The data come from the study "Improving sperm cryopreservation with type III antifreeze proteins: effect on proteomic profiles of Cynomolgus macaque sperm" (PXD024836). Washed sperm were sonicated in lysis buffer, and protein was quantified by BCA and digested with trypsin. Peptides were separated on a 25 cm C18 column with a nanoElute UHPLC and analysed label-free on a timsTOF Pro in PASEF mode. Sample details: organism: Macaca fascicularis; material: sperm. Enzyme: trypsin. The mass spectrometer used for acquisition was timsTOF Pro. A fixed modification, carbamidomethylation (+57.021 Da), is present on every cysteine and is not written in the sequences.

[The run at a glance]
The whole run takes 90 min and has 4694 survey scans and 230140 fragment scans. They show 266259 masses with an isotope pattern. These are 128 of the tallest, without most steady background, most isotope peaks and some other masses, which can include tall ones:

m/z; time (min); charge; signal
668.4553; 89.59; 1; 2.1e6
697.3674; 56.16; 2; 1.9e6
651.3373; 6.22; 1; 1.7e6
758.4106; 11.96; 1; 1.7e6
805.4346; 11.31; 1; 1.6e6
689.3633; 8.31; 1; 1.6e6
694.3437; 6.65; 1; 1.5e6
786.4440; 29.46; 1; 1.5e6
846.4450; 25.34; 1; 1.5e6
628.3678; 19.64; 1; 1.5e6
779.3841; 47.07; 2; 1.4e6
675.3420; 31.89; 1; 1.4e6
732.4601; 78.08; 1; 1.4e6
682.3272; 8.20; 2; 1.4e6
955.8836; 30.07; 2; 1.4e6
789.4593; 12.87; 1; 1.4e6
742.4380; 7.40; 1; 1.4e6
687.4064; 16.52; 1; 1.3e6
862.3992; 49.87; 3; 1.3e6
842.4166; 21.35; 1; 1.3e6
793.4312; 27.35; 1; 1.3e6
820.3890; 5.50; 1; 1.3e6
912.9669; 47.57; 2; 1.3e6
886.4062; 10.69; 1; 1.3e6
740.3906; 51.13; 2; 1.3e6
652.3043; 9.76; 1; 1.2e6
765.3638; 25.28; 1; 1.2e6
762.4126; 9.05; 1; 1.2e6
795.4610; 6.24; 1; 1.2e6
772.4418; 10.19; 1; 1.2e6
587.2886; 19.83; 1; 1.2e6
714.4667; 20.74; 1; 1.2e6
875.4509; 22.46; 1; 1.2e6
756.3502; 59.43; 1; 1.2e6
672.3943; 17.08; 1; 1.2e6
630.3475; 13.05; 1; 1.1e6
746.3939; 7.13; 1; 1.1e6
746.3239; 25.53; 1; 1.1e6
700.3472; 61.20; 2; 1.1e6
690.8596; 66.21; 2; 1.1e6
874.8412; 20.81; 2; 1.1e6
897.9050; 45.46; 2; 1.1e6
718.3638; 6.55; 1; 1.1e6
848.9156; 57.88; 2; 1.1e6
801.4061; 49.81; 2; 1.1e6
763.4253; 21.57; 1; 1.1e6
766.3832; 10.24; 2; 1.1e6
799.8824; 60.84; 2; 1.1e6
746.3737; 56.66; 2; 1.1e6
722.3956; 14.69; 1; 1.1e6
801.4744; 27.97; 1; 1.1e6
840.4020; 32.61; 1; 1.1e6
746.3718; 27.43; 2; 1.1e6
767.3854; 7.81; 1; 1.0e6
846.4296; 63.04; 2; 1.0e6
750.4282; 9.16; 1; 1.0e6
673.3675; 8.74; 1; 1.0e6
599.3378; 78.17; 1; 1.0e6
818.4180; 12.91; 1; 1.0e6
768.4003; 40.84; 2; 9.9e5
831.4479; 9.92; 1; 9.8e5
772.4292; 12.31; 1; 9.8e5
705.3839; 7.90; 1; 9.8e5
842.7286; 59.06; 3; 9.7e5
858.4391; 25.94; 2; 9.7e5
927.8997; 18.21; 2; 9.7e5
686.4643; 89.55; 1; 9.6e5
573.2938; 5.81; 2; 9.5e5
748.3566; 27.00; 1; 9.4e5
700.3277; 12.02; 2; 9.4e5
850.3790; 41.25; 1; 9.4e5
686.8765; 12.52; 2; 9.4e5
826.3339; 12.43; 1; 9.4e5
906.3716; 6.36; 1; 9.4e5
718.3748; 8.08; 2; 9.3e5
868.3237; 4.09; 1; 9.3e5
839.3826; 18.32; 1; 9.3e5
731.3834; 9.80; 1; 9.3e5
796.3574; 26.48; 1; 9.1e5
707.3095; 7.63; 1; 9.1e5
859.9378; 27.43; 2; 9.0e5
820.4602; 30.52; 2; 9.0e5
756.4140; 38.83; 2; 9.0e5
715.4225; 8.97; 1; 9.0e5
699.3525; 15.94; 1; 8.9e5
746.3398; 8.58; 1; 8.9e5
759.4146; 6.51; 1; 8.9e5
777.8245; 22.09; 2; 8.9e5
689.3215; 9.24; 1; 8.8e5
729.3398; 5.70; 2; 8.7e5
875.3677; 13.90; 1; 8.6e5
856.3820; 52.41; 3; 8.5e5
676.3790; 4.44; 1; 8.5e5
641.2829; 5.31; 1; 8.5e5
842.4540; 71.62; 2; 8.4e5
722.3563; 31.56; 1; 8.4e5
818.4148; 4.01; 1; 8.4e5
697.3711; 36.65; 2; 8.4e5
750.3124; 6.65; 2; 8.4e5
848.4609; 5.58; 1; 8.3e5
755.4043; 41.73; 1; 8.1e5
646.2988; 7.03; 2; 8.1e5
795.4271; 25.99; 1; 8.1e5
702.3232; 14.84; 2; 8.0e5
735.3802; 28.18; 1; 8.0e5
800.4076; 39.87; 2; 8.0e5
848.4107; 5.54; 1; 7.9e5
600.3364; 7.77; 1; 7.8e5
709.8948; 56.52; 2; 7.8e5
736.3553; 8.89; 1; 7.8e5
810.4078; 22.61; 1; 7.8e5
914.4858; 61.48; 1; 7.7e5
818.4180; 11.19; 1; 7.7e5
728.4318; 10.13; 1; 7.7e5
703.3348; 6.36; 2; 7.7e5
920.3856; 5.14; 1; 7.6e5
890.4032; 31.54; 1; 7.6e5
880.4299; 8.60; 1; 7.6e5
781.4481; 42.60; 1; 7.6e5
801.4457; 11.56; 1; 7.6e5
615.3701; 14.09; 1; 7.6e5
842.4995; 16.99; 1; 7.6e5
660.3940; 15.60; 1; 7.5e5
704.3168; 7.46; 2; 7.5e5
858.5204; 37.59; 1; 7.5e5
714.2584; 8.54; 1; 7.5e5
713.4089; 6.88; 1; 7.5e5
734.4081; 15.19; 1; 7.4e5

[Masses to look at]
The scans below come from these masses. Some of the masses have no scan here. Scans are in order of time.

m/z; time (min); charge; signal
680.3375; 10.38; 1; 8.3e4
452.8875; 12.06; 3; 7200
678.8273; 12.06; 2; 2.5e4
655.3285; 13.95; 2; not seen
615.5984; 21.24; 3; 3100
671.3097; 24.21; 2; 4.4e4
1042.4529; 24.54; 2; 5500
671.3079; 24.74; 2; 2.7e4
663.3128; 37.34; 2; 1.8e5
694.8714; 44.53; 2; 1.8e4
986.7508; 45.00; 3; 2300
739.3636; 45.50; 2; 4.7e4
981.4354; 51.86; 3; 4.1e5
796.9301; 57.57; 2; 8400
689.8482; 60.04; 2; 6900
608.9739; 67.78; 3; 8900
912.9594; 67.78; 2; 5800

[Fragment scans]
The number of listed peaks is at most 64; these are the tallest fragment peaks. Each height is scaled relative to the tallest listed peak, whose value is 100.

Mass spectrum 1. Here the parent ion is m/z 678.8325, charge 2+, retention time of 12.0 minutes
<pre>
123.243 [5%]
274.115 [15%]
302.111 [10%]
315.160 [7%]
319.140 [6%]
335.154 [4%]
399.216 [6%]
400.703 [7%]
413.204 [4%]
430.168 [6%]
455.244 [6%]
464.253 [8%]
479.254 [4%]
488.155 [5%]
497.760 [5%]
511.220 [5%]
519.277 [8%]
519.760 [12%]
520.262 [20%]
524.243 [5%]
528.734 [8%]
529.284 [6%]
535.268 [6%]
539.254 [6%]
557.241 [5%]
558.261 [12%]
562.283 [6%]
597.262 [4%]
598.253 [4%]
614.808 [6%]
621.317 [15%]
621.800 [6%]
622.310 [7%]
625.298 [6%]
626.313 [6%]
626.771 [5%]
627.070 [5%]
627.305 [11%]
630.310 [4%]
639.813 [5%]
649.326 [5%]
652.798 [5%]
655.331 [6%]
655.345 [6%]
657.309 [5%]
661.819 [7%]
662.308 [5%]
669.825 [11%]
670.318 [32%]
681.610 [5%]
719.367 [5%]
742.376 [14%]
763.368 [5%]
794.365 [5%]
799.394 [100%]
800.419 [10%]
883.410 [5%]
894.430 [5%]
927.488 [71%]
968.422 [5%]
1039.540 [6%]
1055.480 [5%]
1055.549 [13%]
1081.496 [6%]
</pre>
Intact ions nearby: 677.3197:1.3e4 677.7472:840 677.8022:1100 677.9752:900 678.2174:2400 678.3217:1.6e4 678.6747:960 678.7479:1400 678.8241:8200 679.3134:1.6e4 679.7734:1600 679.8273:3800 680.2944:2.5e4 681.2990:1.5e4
Top hit: DWQKGSHELTR
Confidence: very strong
Alternative assignments: -
Peak identities:
274.115 → a2
302.111 → b2
430.168 → b3
455.244 → y8-H2O++
464.253 → y8++
519.277 → y9-H2O++
519.760 → y9-NH3++
558.261 → b4
598.253 → b5-NH3
621.317 → y10++
655.345 → y5
669.825 → p-H2O++
670.318 → p-NH3++
742.376 → y6
799.394 → y7
927.488 → y8
1055.549 → y9
1081.496 → b9

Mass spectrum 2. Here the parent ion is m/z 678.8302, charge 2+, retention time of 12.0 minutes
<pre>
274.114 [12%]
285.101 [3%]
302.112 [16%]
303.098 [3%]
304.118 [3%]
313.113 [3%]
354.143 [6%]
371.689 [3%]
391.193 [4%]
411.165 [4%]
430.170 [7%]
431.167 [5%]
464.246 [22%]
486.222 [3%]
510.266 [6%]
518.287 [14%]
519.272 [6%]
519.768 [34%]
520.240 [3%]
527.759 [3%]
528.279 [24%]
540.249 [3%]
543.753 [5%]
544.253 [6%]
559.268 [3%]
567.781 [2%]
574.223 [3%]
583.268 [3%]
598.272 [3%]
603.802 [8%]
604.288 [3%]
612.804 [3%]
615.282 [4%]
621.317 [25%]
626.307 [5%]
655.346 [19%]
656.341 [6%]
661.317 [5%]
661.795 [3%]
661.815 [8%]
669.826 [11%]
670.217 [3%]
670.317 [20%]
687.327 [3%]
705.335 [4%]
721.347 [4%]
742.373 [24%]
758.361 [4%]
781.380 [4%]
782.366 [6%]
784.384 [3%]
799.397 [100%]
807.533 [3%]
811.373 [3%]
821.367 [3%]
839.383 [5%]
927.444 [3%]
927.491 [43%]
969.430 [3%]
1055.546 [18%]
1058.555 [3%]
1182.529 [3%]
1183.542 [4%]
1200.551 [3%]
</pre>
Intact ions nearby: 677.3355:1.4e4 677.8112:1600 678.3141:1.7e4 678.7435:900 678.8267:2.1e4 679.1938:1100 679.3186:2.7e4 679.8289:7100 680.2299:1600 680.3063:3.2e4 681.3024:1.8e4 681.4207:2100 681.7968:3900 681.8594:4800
Same precursor as scan 1 and at about the same time. Recurring here: that scan's b3, y5, y6, y7, y8, y8++, y9 and y10++.
Top hit: DWQKGSHELTR
Confidence: very strong
Alternative assignments: -
Peak identities:
274.114 → a2
302.112 → b2
371.689 → y6++
391.193 → y7-H2O++
430.170 → b3
464.246 → y8++
518.287 → y4
519.272 → y9-H2O++
519.768 → y9-NH3++
528.279 → y9++
540.249 → b4-H2O
583.268 → b10-NH3++
612.804 → y10-NH3++
615.282 → b5
621.317 → y10++
655.346 → y5
669.826 → p-H2O++
670.317 → p-NH3++
742.373 → y6
781.380 → y7-H2O
782.366 → y7-NH3
799.397 → y7
821.367 → b7-H2O
927.491 → y8
1055.546 → y9
1182.529 → b10
1183.542 → b10 iso1

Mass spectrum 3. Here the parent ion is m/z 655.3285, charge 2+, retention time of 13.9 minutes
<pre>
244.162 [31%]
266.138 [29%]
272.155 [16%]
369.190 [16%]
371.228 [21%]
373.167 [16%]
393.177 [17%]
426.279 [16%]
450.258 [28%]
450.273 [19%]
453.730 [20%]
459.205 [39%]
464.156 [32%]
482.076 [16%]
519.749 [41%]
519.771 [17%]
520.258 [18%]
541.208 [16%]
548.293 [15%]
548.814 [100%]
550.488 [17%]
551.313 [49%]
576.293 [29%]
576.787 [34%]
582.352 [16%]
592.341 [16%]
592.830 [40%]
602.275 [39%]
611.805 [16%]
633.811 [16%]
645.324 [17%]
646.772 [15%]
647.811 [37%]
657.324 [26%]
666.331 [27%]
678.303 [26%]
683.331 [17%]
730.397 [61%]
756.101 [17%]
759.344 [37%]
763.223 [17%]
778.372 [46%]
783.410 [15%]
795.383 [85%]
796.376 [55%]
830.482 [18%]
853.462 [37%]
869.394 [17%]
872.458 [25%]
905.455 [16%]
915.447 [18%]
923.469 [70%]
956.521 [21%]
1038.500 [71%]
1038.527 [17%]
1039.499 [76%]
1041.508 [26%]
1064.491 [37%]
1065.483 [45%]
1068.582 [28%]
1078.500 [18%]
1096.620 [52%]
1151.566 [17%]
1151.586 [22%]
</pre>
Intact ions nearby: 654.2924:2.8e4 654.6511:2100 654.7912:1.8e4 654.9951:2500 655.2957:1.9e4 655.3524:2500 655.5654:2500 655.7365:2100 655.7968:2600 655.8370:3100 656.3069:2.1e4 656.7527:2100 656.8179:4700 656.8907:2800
Top hit: SALDKEDTGFVK
Confidence: very strong
Alternative assignments: -
Peak identities:
244.162 → a3
272.155 → b3
373.167 → internal-DKE
450.273 → y4
453.730 → y8-NH3++
459.205 → b9++
519.749 → y9++
551.313 → y5
576.293 → y10++
611.805 → y11++
666.331 → y6
759.344 → b7
795.383 → y7
905.455 → y8-H2O
923.469 → y8
1038.500 → y9
1039.499 → y9 iso1
1064.491 → b10
1151.586 → y10

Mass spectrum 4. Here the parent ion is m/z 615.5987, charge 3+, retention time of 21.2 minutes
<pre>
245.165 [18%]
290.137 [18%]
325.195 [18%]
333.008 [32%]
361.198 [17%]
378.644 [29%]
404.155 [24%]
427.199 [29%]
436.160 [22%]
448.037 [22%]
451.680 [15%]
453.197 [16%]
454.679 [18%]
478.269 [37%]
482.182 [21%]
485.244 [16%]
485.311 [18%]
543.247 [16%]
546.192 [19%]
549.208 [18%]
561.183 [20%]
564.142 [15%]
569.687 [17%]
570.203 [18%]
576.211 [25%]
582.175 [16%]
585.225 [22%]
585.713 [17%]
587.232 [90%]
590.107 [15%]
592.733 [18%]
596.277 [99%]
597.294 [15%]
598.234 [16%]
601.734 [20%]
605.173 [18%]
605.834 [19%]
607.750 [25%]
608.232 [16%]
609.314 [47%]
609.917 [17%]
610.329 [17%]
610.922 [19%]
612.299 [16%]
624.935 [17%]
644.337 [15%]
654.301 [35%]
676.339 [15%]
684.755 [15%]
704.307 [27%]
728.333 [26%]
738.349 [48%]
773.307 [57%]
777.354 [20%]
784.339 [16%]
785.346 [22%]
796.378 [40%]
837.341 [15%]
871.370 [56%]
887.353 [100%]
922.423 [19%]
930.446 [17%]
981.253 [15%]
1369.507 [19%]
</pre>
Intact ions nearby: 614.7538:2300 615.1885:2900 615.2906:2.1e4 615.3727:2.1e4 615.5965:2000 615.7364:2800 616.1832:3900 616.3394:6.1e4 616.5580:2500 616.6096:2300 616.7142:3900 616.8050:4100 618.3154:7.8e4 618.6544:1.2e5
Top hit: HQLVMEGYNWCHDR
Confidence: very strong
Alternative assignments: -
Peak identities:
361.198 → b3-H2O
378.644 → y5-NH3++
427.199 → y3
478.269 → b4
570.203 → y4-NH3
587.232 → y4
609.314 → b5
609.917 → p-NH3+++
738.349 → b6
773.307 → y5
777.354 → b7-H2O
887.353 → y6

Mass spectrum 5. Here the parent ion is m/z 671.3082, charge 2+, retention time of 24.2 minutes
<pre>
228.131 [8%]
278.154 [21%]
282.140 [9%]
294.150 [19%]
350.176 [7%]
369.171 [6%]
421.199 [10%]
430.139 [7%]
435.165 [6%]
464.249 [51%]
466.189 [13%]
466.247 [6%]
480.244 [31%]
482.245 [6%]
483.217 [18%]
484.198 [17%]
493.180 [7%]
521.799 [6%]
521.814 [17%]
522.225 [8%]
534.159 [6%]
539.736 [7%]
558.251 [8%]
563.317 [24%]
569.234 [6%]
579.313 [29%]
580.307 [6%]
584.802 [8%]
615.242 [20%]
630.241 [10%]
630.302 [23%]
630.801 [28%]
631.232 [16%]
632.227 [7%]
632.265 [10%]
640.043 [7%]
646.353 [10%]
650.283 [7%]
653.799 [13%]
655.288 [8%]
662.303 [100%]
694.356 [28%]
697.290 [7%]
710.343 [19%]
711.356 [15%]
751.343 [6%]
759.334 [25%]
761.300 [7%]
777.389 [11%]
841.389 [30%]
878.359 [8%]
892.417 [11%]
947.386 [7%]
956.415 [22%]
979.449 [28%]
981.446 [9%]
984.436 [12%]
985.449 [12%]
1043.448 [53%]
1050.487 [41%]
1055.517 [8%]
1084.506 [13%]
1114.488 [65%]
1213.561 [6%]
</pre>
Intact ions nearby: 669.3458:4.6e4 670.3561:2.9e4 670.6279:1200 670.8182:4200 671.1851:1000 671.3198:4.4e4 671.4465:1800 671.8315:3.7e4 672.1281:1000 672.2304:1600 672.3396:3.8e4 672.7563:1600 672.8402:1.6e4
Top hit: QVASDM(ox)MVSVMK
Confidence: moderate
Alternative assignments: QVASDMM(ox)VSVMK [very weak]
Peak identities (first sequence):
228.131 → b2
278.154 → y2
282.140 → b3-NH3
369.171 → b4-NH3
421.199 → y7++
464.249 → y4
483.217 → b5-H2O
484.198 → b5-NH3
522.225 → y9++
563.317 → y5
631.232 → b6-NH3
662.303 → p-H2O++
694.356 → y6
777.389 → y7-CH4SO
841.389 → y7
878.359 → b8
892.417 → y8-CH4SO
947.386 → b9-H2O
956.415 → y8
979.449 → y9-CH4SO
1043.448 → y9
1050.487 → y10-CH4SO
1114.488 → y10
1213.561 → y11

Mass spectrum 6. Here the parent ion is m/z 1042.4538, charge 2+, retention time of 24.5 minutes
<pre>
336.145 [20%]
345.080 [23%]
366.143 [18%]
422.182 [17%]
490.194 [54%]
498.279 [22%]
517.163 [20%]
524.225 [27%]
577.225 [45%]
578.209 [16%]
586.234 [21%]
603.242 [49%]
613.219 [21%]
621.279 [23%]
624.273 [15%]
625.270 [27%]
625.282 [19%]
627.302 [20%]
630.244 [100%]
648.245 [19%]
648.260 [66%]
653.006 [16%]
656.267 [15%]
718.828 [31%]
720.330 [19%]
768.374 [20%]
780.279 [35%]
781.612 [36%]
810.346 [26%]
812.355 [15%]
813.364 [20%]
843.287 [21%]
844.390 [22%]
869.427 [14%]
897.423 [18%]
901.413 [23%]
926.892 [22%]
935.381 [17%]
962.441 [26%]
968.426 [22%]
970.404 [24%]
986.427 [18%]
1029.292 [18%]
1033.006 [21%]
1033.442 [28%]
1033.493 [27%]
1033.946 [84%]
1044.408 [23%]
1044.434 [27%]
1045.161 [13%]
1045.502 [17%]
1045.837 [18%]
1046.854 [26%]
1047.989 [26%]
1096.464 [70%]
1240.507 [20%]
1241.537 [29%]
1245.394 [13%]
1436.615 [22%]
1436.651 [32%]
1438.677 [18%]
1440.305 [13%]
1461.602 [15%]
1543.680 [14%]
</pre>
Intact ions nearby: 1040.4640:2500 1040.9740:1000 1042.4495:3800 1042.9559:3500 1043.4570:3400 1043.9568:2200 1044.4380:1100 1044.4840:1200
Top hit: LTCDSAPVGSQGTWTTSCR
Confidence: very strong
Alternative assignments: -
Peak identities:
422.182 → y3
490.194 → b4
577.225 → b5
624.273 → y5
630.244 → b6-H2O
648.260 → b6
718.828 → y13++
810.346 → y6
844.390 → b8
901.413 → b9
926.892 → y17-NH3++
935.381 → y17++
968.426 → y8
970.404 → b10-H2O
1033.442 → p-H2O++
1033.946 → p-NH3++
1096.464 → y9
1240.507 → y11
1436.651 → y13
1543.680 → b15-H2O

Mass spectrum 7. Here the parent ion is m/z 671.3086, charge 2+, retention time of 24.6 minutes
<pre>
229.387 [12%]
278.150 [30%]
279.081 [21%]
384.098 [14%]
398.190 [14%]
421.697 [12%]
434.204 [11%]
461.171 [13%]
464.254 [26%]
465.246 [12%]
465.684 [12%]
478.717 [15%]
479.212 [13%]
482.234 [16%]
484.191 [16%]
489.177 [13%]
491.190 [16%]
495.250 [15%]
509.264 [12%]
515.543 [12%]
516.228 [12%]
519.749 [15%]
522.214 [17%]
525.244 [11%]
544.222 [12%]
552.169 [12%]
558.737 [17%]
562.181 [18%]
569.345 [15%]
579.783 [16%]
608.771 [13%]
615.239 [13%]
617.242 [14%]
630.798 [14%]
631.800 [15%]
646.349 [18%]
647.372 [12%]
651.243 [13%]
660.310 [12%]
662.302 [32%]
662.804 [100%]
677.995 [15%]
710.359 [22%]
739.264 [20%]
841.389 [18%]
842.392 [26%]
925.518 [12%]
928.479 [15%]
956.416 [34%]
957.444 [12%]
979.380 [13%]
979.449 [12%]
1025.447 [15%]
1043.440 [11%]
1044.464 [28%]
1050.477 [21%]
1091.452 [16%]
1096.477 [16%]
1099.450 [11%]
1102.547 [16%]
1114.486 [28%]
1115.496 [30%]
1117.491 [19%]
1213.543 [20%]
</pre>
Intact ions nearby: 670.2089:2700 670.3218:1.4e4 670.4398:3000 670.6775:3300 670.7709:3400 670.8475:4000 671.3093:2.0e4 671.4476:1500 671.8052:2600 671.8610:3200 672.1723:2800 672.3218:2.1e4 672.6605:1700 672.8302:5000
Top hit: QVASDMM(ox)VSVMK
Confidence: strong
Alternative assignments: -
Peak identities:
278.150 → y2
464.254 → y4
478.717 → y8++
484.191 → b5-NH3
615.239 → b6-NH3
646.349 → y6-CH4SO
662.302 → p-H2O++
662.804 → p-NH3++
710.359 → y6
841.389 → y7
956.416 → y8
979.449 → y9-CH4SO
1025.447 → y9-H2O
1043.440 → y9
1096.477 → y10-H2O
1114.486 → y10
1115.496 → y10 iso1
1213.543 → y11

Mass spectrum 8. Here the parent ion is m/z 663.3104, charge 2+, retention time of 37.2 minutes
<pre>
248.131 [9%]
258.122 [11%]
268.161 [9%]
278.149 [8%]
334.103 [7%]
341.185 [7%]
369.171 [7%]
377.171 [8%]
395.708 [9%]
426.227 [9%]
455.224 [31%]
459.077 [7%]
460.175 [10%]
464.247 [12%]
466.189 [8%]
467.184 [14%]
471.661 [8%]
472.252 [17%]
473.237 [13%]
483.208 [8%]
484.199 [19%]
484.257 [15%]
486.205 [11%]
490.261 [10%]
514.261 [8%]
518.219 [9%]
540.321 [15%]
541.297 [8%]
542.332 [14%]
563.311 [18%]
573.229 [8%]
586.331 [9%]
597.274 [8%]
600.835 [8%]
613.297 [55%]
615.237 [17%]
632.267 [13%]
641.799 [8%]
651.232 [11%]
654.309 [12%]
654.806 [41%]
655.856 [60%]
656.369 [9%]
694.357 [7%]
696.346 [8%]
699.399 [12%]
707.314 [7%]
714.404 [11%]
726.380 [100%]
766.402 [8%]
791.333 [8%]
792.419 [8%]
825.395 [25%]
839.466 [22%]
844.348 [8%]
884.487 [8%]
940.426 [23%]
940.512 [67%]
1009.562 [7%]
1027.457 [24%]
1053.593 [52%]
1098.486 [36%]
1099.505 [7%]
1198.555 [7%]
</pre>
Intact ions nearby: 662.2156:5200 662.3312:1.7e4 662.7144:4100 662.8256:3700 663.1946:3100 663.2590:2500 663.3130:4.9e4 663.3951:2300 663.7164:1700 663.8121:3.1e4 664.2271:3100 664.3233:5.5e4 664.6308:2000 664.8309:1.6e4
Relative to scan 7, this peptide measures about 16.00 Da lighter. Recurring here: that scan's y2 and y4. Shifted by that mass: that scan's y6 to 694.357, y7 to 825.395, y8 to 940.426, y9 to 1027.457, y10 to 1098.486.
Top hit: QVASDMMVSVMK
Confidence: very strong
Alternative assignments: -
Peak identities:
278.149 → y2
334.103 → internal-SDM
369.171 → b4-NH3
464.247 → y4
483.208 → b5-H2O
484.199 → b5-NH3
563.311 → y5
615.237 → b6-NH3
632.267 → b6
654.309 → p-H2O++
654.806 → p-NH3++
694.357 → y6
825.395 → y7
844.348 → b8-H2O
940.426 → y8
1027.457 → y9
1098.486 → y10

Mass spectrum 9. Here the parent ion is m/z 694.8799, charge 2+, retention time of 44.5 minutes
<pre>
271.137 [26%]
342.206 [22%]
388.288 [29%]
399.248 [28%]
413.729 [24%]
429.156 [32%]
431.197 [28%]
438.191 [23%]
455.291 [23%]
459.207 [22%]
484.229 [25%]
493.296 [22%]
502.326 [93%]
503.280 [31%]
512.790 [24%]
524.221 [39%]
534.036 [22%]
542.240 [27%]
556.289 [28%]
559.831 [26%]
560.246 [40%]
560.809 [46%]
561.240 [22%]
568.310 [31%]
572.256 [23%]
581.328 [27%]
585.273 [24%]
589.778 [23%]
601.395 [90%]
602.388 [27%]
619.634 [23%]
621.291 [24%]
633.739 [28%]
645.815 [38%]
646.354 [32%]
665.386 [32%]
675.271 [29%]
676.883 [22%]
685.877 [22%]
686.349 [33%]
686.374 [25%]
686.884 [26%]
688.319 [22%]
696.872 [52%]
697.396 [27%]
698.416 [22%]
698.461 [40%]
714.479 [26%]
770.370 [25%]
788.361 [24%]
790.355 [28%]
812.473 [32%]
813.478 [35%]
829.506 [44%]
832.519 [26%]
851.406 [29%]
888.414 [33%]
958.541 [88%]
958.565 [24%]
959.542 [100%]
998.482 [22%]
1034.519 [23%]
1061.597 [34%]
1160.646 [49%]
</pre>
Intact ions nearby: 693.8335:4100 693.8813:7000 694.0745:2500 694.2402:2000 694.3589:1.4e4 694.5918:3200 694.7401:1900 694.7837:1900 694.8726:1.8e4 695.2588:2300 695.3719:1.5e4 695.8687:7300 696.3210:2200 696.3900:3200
Top hit: VETTEDLVAK(carb)LK
Confidence: weak
Alternative assignments: VETTEDLVAKLK(carb) [very weak]
Peak identities (first sequence):
455.291 → internal-LVAK(carb)
502.326 → y4
542.240 → b5-H2O
556.289 → b10-H2O++
560.246 → b5
601.395 → y5
675.271 → b6
685.877 → p-H2O++
686.374 → p-NH3++
714.479 → y6
770.370 → b7-H2O
788.361 → b7
812.473 → y7-NH3
829.506 → y7
958.565 → y8
1160.646 → y10

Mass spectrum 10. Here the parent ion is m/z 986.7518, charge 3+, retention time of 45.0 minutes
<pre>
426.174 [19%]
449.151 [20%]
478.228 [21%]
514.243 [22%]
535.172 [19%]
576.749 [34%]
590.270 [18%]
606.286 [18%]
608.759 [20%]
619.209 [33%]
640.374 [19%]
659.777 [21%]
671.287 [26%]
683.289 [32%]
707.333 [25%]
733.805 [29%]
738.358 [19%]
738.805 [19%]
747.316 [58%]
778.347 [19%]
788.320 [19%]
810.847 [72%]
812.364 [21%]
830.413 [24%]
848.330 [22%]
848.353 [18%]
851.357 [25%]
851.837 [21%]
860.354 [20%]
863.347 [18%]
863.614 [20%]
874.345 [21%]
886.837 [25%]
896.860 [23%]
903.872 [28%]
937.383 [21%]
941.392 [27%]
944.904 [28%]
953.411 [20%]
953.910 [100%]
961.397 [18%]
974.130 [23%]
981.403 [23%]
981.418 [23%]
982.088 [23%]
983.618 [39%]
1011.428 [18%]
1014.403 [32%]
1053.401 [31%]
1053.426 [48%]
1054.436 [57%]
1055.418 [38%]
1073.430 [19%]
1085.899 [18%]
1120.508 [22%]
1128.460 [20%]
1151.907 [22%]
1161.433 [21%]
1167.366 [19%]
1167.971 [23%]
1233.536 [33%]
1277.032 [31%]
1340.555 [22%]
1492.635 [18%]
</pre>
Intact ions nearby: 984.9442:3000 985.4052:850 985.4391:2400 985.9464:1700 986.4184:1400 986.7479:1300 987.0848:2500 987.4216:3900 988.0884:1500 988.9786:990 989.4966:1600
Top hit: AVIK(carb)NADM(ox)SEDMQQDAVDCATQAMEK
Confidence: very weak
Alternative assignments: (carb)-AVIKNADM(ox)SEDMQQDAVDCATQAMEK [very weak]
Peak identities (first sequence):
478.228 → y4
576.749 → y10++
606.286 → y5
608.759 → b11-NH3++
640.374 → b6
707.333 → y6
733.805 → y13++
810.847 → b14++
903.872 → b16++
944.904 → b17-NH3++
953.411 → b17++
1053.426 → y9
1054.436 → y9 iso1
1167.971 → b21-H2O++
1233.536 → b11
1492.635 → b13

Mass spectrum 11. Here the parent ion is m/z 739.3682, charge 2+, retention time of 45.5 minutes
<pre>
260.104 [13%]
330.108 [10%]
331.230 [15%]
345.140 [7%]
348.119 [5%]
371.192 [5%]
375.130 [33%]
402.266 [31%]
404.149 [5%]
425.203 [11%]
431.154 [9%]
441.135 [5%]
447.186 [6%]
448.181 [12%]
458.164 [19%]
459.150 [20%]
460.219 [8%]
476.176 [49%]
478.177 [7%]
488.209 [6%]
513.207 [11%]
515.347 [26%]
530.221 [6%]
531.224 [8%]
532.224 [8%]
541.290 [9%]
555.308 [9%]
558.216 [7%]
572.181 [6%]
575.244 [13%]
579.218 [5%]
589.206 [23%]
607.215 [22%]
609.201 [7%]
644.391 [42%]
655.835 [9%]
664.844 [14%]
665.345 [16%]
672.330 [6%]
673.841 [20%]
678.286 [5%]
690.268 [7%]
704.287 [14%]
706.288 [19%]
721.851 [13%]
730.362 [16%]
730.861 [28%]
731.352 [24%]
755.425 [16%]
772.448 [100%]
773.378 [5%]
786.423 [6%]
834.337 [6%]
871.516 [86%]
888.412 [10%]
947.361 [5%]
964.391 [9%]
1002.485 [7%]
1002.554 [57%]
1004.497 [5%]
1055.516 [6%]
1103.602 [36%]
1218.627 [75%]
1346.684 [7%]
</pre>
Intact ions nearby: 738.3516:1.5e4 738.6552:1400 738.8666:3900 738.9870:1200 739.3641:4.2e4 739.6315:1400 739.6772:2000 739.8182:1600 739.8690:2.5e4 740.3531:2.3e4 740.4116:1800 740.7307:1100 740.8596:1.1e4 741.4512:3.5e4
Top hit: MQDTMVQELALAK
Confidence: very strong
Alternative assignments: -
Peak identities:
260.104 → b2
330.108 → internal-DTM-H2O
331.230 → y3
348.119 → internal-DTM
371.192 → internal-QEL
375.130 → b3
402.266 → y4
447.186 → internal-DTMV
448.181 → a4
458.164 → b4-H2O
459.150 → b4-NH3
460.219 → internal-TMVQ
476.176 → b4
488.209 → internal-MVQE
515.347 → y5
579.218 → a5
589.206 → b5-H2O
607.215 → b5
644.391 → y6
664.844 → y12-H2O++
665.345 → y12-H2O++ iso1
673.841 → y12++
678.286 → a6
706.288 → b6
730.362 → p-H2O++
730.861 → p-H2O++ iso1
755.425 → y7-NH3
772.448 → y7
834.337 → b7
871.516 → y8
1002.554 → y9
1103.602 → y10
1218.627 → y11
1346.684 → y12

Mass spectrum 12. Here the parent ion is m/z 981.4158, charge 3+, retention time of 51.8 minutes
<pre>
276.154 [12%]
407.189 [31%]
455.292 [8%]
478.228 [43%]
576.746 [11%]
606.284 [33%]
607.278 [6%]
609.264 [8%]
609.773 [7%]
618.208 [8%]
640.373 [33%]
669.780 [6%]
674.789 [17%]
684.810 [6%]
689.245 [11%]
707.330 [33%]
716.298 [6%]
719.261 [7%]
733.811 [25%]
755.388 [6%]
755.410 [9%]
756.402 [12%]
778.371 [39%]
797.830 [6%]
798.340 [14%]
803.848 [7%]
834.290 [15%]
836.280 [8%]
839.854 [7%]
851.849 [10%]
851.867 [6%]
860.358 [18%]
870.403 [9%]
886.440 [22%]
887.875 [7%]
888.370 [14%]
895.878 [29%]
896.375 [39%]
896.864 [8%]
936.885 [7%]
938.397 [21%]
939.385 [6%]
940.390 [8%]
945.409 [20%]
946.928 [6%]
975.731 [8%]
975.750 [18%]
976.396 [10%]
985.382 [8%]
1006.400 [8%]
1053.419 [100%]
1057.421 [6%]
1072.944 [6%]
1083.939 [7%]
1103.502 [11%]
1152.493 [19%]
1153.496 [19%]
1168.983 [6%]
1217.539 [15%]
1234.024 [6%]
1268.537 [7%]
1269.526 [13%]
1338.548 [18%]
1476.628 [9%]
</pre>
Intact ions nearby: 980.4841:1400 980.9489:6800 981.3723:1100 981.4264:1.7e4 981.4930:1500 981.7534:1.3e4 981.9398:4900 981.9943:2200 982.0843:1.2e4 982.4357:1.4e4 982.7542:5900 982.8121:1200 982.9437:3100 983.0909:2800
Top hit: AVIK(carb)NADMSEDMQQDAVDCATQAMEK
Confidence: moderate
Alternative assignments: (carb)-AVIKNADMSEDMQQDAVDCATQAMEK [very weak]
Peak identities (first sequence):
276.154 → y2
407.189 → y3
455.292 → b4
478.228 → y4
576.746 → y10++
606.284 → y5
609.264 → b11++
640.373 → b6
669.780 → y12++
674.789 → b12++
707.330 → y6
733.811 → y13++
755.388 → b7
778.371 → y7
797.830 → y14++
851.849 → b15-NH3++
860.358 → b15++
886.440 → b8
895.878 → b16++
896.375 → b16++ iso1
936.885 → b17-NH3++
938.397 → y8
945.409 → b17++
975.750 → p-NH3+++
976.396 → y17-H2O++
985.382 → y17++
1053.419 → y9
1152.493 → y10
1153.496 → y10 iso1
1168.983 → b21++
1217.539 → b11
1268.537 → b23++
1338.548 → y12
1476.628 → b13

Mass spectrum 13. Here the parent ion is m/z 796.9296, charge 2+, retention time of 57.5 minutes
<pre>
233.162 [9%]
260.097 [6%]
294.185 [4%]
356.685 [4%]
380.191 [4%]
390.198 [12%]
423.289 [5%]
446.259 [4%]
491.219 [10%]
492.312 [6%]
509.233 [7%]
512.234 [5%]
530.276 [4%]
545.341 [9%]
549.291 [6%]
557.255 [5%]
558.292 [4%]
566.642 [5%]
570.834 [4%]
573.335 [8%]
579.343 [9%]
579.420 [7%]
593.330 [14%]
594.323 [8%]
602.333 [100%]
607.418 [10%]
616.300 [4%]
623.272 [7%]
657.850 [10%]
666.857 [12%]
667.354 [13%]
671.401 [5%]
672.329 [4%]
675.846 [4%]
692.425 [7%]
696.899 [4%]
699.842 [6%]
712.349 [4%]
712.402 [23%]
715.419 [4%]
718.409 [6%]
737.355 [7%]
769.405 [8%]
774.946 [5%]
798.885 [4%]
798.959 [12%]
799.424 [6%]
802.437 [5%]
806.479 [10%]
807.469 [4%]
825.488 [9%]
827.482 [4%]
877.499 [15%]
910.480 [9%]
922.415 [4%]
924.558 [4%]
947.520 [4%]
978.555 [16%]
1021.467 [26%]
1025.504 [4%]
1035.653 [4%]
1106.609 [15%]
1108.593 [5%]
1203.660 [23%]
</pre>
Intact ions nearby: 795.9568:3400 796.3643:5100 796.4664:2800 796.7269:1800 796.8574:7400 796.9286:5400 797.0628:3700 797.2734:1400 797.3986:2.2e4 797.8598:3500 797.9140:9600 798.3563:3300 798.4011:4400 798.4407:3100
Top hit: FIEPQTANLSVVFK
Confidence: very strong
Alternative assignments: -
Peak identities:
233.162 → a2
390.198 → b3
492.312 → y4
579.343 → y5
593.330 → y11-H2O++
602.333 → y11++
657.850 → y12-H2O++
666.857 → y12++
667.354 → y12++ iso1
692.425 → y6
877.499 → y8
978.555 → y9
1106.609 → y10
1203.660 → y11

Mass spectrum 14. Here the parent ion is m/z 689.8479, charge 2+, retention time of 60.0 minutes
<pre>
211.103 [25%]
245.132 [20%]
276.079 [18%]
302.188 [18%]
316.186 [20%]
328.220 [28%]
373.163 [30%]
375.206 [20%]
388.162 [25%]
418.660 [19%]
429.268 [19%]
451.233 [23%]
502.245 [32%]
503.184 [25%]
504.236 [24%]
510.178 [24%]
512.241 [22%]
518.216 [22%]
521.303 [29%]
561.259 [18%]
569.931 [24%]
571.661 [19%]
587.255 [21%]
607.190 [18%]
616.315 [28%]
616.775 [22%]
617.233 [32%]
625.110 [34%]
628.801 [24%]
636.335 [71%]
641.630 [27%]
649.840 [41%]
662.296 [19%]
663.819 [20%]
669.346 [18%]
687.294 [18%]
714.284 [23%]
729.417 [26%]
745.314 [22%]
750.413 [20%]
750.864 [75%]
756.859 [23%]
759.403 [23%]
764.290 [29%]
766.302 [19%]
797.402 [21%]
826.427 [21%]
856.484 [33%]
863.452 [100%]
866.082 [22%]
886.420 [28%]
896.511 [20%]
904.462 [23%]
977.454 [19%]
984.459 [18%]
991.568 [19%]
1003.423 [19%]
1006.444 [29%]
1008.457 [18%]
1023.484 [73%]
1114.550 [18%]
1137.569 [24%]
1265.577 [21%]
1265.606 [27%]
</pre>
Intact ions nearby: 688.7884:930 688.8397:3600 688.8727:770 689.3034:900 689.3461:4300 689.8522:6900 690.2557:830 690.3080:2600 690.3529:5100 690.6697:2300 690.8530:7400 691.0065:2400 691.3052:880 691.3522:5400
Top hit: IEICNLDNFLK
Confidence: very strong
Alternative assignments: -
Peak identities:
328.220 → a3
375.206 → y6++
388.162 → internal-ICN
503.184 → internal-CNLD
512.241 → y8++
521.303 → y4
636.335 → y5
863.452 → y7
1006.444 → y8-NH3
1023.484 → y8
1265.606 → y10

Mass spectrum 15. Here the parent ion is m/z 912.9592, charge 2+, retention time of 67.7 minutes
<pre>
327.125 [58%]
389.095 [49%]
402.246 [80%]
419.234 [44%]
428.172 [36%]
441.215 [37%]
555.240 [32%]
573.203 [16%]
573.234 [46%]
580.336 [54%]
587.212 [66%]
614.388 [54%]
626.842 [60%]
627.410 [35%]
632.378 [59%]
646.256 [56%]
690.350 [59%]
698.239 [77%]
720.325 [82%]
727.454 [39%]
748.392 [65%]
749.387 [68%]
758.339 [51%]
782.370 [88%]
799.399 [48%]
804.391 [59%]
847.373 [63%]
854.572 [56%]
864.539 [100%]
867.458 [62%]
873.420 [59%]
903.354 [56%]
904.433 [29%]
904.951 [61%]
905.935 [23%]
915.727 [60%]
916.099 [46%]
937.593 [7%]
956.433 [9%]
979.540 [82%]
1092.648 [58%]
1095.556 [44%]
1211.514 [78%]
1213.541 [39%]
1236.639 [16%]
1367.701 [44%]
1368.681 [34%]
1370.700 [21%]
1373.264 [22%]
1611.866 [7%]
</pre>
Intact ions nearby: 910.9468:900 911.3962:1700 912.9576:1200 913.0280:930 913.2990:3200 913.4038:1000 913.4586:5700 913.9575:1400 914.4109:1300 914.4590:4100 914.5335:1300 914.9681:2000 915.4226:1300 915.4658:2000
Top hit: DLTQDCLDHLLVNLR
Confidence: very strong
Alternative assignments: -
Peak identities:
402.246 → y3
555.240 → b5-H2O
614.388 → y5
626.842 → y10++
748.392 → y12++
864.539 → y7
1092.648 → y9
1211.514 → b10
1367.701 → y11

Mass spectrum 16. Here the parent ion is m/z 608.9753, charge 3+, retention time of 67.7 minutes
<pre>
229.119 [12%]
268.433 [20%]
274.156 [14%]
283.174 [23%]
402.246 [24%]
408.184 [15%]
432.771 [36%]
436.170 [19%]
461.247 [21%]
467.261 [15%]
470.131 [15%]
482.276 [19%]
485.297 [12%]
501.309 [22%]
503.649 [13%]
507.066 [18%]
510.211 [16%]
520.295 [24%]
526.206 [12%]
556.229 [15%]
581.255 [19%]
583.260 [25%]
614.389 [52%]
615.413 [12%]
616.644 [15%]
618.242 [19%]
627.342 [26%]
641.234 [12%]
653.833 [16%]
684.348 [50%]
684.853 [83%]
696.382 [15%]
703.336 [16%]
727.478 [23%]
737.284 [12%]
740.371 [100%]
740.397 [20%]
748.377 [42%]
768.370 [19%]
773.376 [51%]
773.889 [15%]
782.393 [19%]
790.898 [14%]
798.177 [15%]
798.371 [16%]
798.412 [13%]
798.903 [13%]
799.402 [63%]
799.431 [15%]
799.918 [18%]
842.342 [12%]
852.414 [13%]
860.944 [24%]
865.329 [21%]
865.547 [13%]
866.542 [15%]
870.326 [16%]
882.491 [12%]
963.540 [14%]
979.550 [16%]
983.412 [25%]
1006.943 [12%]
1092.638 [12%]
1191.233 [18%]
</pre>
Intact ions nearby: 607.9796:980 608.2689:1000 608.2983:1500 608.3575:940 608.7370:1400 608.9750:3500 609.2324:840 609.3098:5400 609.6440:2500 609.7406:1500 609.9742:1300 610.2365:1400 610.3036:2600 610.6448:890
Same neutral mass as scan 15, in a different charge state and at about the same time. Recurring here: that scan's y3, y5, y9 and y12++.
Top hit: DLTQDCLDHLLVNLR
Confidence: very strong
Alternative assignments: -
Peak identities:
229.119 → b2
402.246 → y3
432.771 → y7++
501.309 → y4
526.206 → internal-CLDH
556.229 → b5-NH3
614.389 → y5
684.348 → y11++
684.853 → y11++ iso1
703.336 → b12-H2O++
727.478 → y6
748.377 → y12++
798.903 → y13++
979.550 → y8
1092.638 → y9

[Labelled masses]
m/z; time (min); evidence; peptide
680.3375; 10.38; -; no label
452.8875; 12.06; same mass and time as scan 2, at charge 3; DWQKGSHELTR
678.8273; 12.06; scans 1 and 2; DWQKGSHELTR
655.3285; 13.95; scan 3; SALDKEDTGFVK
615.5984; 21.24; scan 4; HQLVMEGYNWCHDR
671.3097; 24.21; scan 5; QVASDM(ox)MVSVMK (site uncertain)
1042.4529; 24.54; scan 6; LTCDSAPVGSQGTWTTSCR
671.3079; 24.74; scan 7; QVASDMM(ox)VSVMK
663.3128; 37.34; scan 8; QVASDMMVSVMK
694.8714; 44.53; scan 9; VETTEDLVAK(carb)LK (site uncertain)
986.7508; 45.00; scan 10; AVIK(carb)NADM(ox)SEDMQQDAVDCATQAMEK (only a guess)
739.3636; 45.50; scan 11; MQDTMVQELALAK
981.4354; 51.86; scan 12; AVIK(carb)NADMSEDMQQDAVDCATQAMEK (site uncertain)
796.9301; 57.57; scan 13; FIEPQTANLSVVFK
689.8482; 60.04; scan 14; IEICNLDNFLK
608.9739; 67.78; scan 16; DLTQDCLDHLLVNLR
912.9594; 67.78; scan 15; DLTQDCLDHLLVNLR